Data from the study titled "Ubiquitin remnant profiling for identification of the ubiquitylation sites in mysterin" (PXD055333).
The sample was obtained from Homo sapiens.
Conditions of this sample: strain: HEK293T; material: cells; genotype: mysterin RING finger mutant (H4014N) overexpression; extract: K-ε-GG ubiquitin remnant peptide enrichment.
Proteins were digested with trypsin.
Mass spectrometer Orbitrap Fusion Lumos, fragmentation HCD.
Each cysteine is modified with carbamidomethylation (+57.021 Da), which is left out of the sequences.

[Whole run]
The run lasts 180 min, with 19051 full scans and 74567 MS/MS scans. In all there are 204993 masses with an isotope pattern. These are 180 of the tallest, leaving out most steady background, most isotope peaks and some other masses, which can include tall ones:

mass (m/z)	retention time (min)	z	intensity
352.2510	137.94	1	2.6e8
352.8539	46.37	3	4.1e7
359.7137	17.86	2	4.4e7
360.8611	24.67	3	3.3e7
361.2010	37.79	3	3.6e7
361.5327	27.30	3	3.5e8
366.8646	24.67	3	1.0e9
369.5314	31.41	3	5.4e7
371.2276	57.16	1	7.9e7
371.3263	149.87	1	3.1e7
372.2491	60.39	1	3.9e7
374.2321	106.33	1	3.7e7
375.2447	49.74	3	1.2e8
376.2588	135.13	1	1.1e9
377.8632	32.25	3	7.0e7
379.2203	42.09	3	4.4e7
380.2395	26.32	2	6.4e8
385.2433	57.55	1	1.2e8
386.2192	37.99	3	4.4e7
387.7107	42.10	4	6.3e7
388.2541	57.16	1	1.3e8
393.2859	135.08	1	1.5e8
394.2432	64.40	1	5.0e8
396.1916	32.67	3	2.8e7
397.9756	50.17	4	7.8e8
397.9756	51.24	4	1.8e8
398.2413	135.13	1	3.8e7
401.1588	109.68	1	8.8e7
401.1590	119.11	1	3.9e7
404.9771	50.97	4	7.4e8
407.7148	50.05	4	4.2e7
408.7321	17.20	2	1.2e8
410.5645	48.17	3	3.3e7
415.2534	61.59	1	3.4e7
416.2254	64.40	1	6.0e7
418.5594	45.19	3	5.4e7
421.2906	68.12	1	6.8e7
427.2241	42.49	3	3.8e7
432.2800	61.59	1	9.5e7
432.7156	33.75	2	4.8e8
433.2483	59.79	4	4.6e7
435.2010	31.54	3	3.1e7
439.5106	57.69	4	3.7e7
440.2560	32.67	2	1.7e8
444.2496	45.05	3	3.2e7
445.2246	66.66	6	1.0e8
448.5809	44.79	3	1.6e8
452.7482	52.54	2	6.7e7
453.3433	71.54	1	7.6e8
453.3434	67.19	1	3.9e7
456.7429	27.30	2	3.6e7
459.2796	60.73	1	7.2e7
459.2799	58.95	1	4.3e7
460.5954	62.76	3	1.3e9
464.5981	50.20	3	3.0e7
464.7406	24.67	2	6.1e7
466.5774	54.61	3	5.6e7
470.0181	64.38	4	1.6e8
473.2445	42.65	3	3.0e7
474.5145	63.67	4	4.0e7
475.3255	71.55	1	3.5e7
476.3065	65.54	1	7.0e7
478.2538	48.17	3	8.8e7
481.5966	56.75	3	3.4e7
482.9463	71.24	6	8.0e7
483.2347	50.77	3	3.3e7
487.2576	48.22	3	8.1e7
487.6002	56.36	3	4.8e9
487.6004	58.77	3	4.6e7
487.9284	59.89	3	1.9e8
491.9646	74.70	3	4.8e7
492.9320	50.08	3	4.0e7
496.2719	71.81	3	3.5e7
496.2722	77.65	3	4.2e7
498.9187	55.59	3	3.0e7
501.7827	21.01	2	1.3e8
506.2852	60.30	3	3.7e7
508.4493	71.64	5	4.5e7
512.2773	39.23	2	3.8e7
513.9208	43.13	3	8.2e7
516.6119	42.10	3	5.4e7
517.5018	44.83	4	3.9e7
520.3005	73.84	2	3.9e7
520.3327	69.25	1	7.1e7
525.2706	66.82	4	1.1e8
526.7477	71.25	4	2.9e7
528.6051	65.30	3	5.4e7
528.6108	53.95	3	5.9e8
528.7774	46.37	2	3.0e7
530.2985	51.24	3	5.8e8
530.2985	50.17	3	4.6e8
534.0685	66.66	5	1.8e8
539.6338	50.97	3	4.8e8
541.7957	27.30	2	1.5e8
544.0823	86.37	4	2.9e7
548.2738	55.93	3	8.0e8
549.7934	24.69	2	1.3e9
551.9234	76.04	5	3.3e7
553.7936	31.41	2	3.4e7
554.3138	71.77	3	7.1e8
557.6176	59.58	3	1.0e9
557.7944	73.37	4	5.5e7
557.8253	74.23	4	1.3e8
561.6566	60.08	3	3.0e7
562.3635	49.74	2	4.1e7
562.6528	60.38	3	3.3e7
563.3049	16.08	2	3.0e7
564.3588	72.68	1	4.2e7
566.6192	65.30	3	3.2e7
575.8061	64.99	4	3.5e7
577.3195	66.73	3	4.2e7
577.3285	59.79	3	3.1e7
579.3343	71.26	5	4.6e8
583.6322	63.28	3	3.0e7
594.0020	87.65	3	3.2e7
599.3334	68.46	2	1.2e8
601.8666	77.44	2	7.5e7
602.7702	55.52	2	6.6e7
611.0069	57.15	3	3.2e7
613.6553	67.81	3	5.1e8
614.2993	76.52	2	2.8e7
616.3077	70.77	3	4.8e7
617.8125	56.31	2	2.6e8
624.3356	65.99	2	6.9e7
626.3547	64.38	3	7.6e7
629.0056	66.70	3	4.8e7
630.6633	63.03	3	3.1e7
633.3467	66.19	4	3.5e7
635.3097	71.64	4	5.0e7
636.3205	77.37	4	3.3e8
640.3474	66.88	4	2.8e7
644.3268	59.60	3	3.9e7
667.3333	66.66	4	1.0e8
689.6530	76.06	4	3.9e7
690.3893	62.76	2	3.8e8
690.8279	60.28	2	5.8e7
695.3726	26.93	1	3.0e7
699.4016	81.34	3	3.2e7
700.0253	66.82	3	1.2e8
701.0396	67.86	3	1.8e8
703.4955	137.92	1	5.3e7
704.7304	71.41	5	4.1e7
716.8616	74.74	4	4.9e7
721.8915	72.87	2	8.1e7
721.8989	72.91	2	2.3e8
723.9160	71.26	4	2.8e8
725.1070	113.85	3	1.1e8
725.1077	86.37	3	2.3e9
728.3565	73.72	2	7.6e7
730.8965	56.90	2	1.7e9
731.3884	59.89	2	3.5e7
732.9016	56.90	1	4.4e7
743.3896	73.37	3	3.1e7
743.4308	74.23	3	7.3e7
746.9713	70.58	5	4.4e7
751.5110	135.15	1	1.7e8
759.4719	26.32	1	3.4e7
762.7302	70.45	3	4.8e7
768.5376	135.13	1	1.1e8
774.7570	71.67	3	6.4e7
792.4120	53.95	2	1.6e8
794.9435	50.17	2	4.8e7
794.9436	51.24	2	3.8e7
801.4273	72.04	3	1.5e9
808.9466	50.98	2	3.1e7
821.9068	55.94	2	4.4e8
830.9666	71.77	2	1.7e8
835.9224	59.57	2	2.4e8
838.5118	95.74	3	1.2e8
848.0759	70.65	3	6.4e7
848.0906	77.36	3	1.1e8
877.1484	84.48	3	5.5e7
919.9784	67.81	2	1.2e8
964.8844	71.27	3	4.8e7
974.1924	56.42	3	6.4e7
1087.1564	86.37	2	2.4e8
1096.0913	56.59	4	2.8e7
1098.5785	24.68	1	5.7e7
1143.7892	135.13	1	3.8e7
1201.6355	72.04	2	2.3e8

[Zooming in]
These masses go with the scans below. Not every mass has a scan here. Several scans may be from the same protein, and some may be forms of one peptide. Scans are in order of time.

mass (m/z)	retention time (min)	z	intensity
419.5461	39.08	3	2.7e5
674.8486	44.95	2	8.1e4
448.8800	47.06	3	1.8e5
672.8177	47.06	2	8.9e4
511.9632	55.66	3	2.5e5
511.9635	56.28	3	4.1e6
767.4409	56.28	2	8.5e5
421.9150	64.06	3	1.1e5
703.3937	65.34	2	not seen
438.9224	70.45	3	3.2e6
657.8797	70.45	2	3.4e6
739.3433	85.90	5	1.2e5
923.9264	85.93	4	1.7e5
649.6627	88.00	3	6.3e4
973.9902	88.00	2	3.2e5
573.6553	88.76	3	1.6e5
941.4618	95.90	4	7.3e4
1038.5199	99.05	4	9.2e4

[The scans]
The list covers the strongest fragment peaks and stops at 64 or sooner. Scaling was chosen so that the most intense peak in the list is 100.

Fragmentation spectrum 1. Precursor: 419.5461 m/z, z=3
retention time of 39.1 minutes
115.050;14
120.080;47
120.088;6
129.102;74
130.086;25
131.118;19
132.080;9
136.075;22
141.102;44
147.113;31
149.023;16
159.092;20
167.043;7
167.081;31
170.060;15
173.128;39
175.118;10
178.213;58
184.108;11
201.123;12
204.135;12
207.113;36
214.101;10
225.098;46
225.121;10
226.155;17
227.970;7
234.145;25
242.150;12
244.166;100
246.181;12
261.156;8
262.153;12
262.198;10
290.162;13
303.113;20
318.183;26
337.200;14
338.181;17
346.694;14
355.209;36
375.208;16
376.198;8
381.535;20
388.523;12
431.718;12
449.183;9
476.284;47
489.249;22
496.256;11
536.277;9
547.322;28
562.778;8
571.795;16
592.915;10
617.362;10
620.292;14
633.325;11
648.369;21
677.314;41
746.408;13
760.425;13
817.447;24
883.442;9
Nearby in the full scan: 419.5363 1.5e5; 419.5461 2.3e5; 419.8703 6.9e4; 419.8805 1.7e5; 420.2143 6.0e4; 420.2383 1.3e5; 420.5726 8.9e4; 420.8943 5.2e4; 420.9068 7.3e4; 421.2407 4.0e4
Peptide: HSIK[GG]GMNMPK - almost certain
Fragment matches:
  129.102 y1-H2O
  130.086 y1-NH3
  147.113 y1
  225.098 b2
  226.155 y2-H2O
  244.166 y2
  303.113 GMN internal
  338.181 b3
  375.208 y3
  489.249 y4
  620.292 y5
  677.314 y6

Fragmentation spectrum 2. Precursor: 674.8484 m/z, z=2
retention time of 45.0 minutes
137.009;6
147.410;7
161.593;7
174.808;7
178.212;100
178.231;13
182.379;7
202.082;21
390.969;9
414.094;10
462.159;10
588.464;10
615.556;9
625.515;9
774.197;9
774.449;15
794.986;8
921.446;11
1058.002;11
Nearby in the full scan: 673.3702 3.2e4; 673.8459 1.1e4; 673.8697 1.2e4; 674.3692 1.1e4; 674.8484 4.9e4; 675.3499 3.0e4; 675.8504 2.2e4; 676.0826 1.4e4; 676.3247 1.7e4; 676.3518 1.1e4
Peptide: SNEMITNLGK[GG]K - more likely than not or SNEMITNLGKK[GG] - less likely
The peaks do not settle the modification site.
Fragment matches, assuming the first:
  202.082 b2
  462.159 b4
  774.449 y6

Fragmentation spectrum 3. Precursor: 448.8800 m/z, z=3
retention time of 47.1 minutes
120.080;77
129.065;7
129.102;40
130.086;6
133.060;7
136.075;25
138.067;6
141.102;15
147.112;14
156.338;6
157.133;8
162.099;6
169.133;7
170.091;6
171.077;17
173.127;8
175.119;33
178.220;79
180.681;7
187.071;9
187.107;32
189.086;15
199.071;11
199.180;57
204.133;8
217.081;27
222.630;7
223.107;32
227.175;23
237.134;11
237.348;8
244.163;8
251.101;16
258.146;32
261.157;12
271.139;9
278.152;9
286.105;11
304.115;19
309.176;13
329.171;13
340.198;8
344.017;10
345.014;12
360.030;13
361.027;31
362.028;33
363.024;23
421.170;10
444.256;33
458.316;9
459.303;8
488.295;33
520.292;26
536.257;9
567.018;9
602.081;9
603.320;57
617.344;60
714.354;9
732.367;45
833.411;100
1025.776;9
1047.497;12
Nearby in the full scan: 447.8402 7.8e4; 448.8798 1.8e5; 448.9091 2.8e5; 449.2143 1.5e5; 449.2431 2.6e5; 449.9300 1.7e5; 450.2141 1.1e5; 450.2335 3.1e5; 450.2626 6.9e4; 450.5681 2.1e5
Peptide: TDSYFNPK[GG]MK - almost certain
Fragment matches:
  120.080 imm. F
  129.102 y1-H2O
  130.086 y1-NH3
  136.075 imm. Y
  147.112 y1
  189.086 a2
  199.071 b2-H2O
  217.081 b2
  278.152 y2
  286.105 b3-H2O
  304.115 b3
  309.176 y4 2+
  520.292 y3
  617.344 y4
  714.354 y5-NH3

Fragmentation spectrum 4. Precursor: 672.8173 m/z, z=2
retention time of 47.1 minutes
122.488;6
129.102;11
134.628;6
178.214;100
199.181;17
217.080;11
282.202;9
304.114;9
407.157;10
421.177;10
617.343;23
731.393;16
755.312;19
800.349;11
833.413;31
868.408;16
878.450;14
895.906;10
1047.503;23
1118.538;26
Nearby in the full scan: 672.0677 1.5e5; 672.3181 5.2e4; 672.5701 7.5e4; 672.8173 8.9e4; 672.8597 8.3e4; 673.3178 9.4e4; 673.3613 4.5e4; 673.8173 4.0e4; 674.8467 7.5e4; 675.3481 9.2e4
Same neutral mass as scan 3, in a different charge state and at about the same time. Shared peaks include that scan's b2, b3 and y4.
Peptide: TDSYFNPK[GG]MK - highly likely
Fragment matches:
  129.102 y1-H2O
  217.080 b2
  304.114 b3
  617.343 y4
  731.393 y5
  878.450 y6

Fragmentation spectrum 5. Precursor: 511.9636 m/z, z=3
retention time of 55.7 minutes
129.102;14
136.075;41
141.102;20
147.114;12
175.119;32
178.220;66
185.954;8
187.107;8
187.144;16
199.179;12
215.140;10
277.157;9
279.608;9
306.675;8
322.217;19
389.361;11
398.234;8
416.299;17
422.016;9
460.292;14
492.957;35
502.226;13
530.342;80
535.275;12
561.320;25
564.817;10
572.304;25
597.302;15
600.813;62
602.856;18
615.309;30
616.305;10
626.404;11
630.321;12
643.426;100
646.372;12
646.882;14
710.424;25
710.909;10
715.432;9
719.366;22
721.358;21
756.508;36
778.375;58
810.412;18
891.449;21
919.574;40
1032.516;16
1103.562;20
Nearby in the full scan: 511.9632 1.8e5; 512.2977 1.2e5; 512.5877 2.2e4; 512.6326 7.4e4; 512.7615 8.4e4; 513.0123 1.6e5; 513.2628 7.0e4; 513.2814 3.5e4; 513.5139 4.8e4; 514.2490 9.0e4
Peptide: K[GG]SDGIYIINLKR - almost certain
Fragment matches:
  136.075 imm. Y
  175.119 y1
  277.157 IY internal
  322.217 y5 2+
  416.299 y3
  460.292 y7 2+
  502.226 b4
  530.342 y4
  597.302 b5-H2O
  602.856 y10 2+
  615.309 b5
  626.404 y5-NH3
  643.426 y5
  646.372 y11 2+
  756.508 y6
  778.375 b6
  919.574 y7

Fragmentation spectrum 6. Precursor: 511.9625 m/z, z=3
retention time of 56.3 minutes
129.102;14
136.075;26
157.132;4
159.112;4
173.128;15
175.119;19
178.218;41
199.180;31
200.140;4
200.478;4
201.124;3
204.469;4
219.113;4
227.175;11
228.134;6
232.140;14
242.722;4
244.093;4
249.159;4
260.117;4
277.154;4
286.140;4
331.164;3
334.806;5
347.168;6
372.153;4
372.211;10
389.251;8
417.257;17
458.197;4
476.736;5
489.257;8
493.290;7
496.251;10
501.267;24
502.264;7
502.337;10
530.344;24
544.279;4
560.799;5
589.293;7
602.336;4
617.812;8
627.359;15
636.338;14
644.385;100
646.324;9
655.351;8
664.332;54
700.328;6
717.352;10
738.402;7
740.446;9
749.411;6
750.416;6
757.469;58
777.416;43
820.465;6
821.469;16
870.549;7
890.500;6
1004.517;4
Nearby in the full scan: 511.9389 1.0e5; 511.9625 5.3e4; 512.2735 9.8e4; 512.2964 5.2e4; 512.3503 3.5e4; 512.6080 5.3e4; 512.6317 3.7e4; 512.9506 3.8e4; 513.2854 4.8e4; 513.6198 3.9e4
Peptide: KSDGIYIINLK[GG]R - almost certain
Fragment matches:
  136.075 imm. Y
  175.119 y1
  199.180 II-CO internal
  200.140 IN-CO internal
  227.175 II internal
  228.134 IN internal
  249.159 IY-CO internal
  277.154 IY internal
  286.140 DGI internal
  331.164 b3
  417.257 y2
  501.267 b5
  530.344 y3
  627.359 y4-NH3
  636.338 a6
  644.385 y4
  646.324 b6-H2O
  664.332 b6
  740.446 y5-NH3
  757.469 y5
  777.416 b7
  870.549 y6
  890.500 b8

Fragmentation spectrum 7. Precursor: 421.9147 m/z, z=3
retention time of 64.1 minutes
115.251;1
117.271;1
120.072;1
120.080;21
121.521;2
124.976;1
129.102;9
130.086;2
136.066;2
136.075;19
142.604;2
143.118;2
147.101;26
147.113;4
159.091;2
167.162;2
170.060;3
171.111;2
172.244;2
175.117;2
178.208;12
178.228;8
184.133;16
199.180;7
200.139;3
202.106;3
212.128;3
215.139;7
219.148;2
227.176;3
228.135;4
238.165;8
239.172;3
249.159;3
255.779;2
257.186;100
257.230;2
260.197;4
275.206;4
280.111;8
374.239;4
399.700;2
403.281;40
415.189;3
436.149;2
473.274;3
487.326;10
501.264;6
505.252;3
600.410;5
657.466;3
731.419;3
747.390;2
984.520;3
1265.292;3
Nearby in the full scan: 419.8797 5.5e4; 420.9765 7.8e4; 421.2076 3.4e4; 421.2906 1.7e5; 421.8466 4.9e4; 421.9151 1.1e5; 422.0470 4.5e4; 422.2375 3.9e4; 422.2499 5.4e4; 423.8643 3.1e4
Relative to scan 6, the neutral mass is about 270.14 Da lighter. Shared peaks include scan 6's b5. Shifted by that mass: that scan's y2 to 147.113 (y1 here), y3 to 260.197 (y2 here), y4 to 374.239 (y3 here), y5 to 487.326 (y4 here), y6 to 600.410 (y5 here).
Peptide: KSDGIYIINLK - highly likely
Fragment matches:
  129.102 y1-H2O
  130.086 y1-NH3
  136.075 imm. Y
  147.113 y1
  260.197 y2
  374.239 y3
  473.274 a5
  487.326 y4
  501.264 b5
  600.410 y5

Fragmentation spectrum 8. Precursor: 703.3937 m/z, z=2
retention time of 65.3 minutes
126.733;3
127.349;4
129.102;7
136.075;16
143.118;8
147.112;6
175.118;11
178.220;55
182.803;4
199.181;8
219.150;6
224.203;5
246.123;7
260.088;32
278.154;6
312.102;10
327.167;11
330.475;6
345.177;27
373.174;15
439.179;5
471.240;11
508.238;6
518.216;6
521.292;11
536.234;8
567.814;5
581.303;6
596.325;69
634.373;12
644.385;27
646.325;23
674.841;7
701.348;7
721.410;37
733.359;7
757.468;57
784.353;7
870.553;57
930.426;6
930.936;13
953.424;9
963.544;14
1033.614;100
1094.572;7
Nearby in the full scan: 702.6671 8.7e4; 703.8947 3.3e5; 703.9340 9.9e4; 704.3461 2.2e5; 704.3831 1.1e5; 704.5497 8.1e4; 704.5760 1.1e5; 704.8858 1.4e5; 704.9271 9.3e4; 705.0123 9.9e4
Compared with scan 6, this peptide measures about 128.09 Da lighter. Shared peaks include scan 6's y1, y4, y5 and y6. Shifted by that mass: that scan's b5 to 373.174 (b4 here), b6 to 536.234 (b5 here).
Peptide: SDGIYIINLK[GG]R - almost certain
Fragment matches:
  136.075 imm. Y
  175.118 y1
  260.088 b3
  345.177 a4
  373.174 b4
  508.238 a5
  536.234 b5
  644.385 y4
  757.468 y5
  870.553 y6
  1033.614 y7

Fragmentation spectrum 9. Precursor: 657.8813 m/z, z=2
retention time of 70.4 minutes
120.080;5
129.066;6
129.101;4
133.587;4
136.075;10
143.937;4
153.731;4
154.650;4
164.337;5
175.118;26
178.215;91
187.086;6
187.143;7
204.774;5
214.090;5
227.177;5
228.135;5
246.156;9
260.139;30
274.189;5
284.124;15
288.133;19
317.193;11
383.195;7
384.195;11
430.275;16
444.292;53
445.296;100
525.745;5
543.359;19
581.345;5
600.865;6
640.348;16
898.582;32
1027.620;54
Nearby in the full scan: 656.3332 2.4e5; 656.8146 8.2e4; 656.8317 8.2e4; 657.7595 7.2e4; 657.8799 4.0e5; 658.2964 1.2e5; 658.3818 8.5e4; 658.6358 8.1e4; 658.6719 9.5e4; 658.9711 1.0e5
Peptide: TWEK[GG]LLLAAR - almost certain
Fragment matches:
  175.118 y1
  246.156 y2
  260.139 a2
  288.133 b2
  317.193 y3
  430.275 y4
  543.359 y5
  898.582 y7
  1027.620 y8

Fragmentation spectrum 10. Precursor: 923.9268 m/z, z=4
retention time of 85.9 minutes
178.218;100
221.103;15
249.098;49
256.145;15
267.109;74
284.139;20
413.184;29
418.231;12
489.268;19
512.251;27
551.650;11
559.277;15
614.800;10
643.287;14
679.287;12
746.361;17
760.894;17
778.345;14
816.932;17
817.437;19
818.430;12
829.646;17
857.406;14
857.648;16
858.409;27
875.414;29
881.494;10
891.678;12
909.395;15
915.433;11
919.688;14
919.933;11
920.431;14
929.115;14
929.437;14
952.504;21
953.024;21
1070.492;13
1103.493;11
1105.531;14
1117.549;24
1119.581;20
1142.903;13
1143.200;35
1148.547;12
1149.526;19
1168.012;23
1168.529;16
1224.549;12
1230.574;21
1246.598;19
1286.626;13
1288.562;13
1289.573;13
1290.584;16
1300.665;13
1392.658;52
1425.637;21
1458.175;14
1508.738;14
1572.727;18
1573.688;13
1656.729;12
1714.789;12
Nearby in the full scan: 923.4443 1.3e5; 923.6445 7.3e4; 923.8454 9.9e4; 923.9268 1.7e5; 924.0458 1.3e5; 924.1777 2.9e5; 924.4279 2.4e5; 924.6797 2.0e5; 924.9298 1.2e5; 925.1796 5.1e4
Peptide: EHPWEVMPDLYFYRDPEEIEK[GG]EEQAAAEK - almost certain
Fragment matches:
  249.098 b2-H2O
  267.109 b2
  413.184 PWE internal
  418.231 y4
  489.268 y5
  512.251 PWEV internal
  559.277 y9 2+
  614.800 y10-H2O 2+
  679.287 b5
  746.361 y7
  778.345 b6
  857.406 y8-H2O
  875.414 y8
  909.395 b7
  915.433 y15 2+
  919.688 prec-NH3 4+
  919.933 prec-NH3 4+ isotope
  1117.549 y9
  1148.547 y18 2+
  1246.598 y10
  1286.626 y20 2+
  1288.562 b20 2+
  1392.658 y22 2+
  1458.175 y23 2+
  1656.729 y26-NH3 2+
  1714.789 y14

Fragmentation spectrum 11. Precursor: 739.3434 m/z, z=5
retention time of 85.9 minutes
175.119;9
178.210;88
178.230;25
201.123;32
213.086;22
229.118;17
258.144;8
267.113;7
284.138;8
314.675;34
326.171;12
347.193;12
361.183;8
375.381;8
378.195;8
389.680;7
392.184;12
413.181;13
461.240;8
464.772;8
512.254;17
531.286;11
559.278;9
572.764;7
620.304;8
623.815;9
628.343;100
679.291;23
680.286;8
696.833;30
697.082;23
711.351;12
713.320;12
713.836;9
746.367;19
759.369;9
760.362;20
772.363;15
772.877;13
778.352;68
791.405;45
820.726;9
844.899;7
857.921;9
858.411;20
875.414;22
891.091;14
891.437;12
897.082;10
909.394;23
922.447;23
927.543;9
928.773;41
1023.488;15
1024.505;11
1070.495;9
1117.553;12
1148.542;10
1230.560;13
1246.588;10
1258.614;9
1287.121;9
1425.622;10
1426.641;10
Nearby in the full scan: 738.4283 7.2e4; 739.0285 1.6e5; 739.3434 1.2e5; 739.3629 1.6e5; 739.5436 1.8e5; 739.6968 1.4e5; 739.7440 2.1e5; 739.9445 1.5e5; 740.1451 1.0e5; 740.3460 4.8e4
The same neutral mass as scan 10, in a different charge state and at about the same time. Shared peaks include scan 10's b6, b7, y7, y8, y9, y9 2+, y10 and y18 2+.
Peptide: EHPWEVMPDLYFYRDPEEIEK[GG]EEQAAAEK - highly likely
Fragment matches:
  258.144 y2-H2O
  267.113 b2
  326.171 PDL internal
  347.193 y3
  389.680 b6 2+
  392.184 DLY internal
  413.181 PWE internal
  512.254 PWEV internal
  559.278 y9 2+
  679.291 b5
  746.367 y7
  778.352 b6
  857.921 y14 2+
  875.414 y8
  909.394 b7
  928.773 y22 3+
  1117.553 y9
  1148.542 y18 2+
  1246.588 y10

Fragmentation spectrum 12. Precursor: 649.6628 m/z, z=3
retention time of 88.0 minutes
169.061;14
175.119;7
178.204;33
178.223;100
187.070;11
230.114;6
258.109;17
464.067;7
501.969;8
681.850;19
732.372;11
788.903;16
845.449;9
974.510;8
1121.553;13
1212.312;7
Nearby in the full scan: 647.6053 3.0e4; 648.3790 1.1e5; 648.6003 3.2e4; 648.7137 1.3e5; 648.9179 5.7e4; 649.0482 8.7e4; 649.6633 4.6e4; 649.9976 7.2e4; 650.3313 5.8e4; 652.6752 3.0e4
Peptide: [Acetyl]-SGALDVLQM[Oxidation]K[GG]EEDVLK - highly likely
Fragment matches:
  169.061 b2-H2O
  187.070 b2
  230.114 a3
  258.109 b3
  681.850 y10 2+
  732.372 y6
  788.903 y12 2+
  845.449 y13 2+
  974.510 y7
  1121.553 y8

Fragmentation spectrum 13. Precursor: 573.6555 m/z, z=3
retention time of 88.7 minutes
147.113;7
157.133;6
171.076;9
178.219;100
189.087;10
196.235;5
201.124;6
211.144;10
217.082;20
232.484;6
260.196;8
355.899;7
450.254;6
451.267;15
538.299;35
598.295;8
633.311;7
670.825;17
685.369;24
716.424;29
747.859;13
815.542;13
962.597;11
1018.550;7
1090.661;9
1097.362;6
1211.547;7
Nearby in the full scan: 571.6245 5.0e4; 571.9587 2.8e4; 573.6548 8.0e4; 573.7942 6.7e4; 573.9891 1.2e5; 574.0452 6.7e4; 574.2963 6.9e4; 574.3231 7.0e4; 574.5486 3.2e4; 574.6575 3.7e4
Peptide: TDAPLMQFK[GG]SILLK - almost certain
Fragment matches:
  147.113 y1
  189.087 a2
  217.082 b2
  260.196 y2
  716.424 y11 2+
  815.542 y6
  962.597 y7
  1090.661 y8

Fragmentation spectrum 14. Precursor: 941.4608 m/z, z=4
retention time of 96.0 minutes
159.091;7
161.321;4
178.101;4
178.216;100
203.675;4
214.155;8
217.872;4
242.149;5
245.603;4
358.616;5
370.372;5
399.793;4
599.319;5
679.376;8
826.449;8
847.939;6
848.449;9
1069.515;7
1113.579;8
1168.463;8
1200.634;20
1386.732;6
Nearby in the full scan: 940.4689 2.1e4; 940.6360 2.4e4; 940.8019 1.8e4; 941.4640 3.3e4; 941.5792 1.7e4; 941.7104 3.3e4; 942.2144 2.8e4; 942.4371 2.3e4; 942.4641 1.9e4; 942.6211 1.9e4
Peptide: QLPCNCHGSMPGK[GG]TAIELGPLWSSSLFNTGFLK selected as M+1 - about even
Fragment matches:
  159.091 imm. W
  214.155 a2
  242.149 b2
  679.376 y6
  826.449 y7
  1113.579 y10
  1200.634 y11
  1386.732 y12

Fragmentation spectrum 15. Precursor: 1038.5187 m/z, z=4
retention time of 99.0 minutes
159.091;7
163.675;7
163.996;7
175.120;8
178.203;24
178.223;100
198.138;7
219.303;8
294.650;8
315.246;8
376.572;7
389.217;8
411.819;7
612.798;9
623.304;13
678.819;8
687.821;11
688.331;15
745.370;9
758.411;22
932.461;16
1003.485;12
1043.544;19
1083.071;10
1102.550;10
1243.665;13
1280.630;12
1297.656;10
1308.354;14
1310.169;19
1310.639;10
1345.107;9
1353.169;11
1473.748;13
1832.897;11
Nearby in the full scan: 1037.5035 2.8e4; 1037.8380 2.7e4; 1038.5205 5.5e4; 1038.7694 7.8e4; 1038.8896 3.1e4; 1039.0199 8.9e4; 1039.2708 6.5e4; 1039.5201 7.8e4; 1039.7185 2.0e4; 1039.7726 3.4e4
Peptide: ALEAAHGPGQANQEIAAMIDTEFAK[GG]QTSLDAVAQAVVDR - about even
Fragment matches:
  175.120 y1
  389.217 y3
  623.304 b13 2+
  678.819 b14-H2O 2+
  687.821 b14 2+
  758.411 y7
  932.461 b10
  1003.485 b11
  1043.544 y10
  1243.665 y12

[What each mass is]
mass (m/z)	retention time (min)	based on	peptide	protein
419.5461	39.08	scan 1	HSIK[GG]GMNMPK	TRMT1L
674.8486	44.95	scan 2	SNEMITNLGK[GG]K (site uncertain)	TRMT1L
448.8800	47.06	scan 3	TDSYFNPK[GG]MK	TRMT1L
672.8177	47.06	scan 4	TDSYFNPK[GG]MK	TRMT1L
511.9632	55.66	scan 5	K[GG]SDGIYIINLKR	RPSA (or a close relative)
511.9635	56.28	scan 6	KSDGIYIINLK[GG]R	RPSA (or a close relative)
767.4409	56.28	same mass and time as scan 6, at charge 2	KSDGIYIINLK[GG]R	RPSA (or a close relative)
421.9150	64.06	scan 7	KSDGIYIINLK	RPSA (or a close relative)
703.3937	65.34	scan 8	SDGIYIINLK[GG]R	RPSA (or a close relative)
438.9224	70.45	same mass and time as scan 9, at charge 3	TWEK[GG]LLLAAR	RPSA (or a close relative)
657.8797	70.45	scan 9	TWEK[GG]LLLAAR	RPSA (or a close relative)
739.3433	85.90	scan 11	EHPWEVMPDLYFYRDPEEIEK[GG]EEQAAAEK	RPSA (or a close relative)
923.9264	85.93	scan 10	EHPWEVMPDLYFYRDPEEIEK[GG]EEQAAAEK	RPSA (or a close relative)
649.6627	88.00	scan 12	[Acetyl]-SGALDVLQM[Oxidation]K[GG]EEDVLK	RPSA (or a close relative)
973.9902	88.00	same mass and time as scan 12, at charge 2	[Acetyl]-SGALDVLQM[Oxidation]K[GG]EEDVLK	RPSA (or a close relative)
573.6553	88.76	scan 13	TDAPLMQFK[GG]SILLK	TRMT1L
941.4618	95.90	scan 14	QLPCNCHGSMPGK[GG]TAIELGPLWSSSLFNTGFLK selected as M+1 (uncertain)	TRMT1L, if the peptide is right
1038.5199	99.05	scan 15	ALEAAHGPGQANQEIAAMIDTEFAK[GG]QTSLDAVAQAVVDR (uncertain)	TAB1, if the peptide is right

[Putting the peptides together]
- Scans 1, 2, 3, 4 and 13: 4 peptides of tRNA (guanine(27)-N(2))-dimethyltransferase (TRMT1L, Q7Z2T5). These scans cover residues 248-257, 612-622, 641-650 and 677-690 of its 733 residues. Scan 14 may belong here too.
- Scans 5, 6, 7, 8, 9, 10, 11 and 12: 6 peptides of Small ribosomal subunit protein uS2 (RPSA, P08865). These scans cover residues 2-17, 42-63 and 192-220 of its 295 residues. Each could also come from a close relative.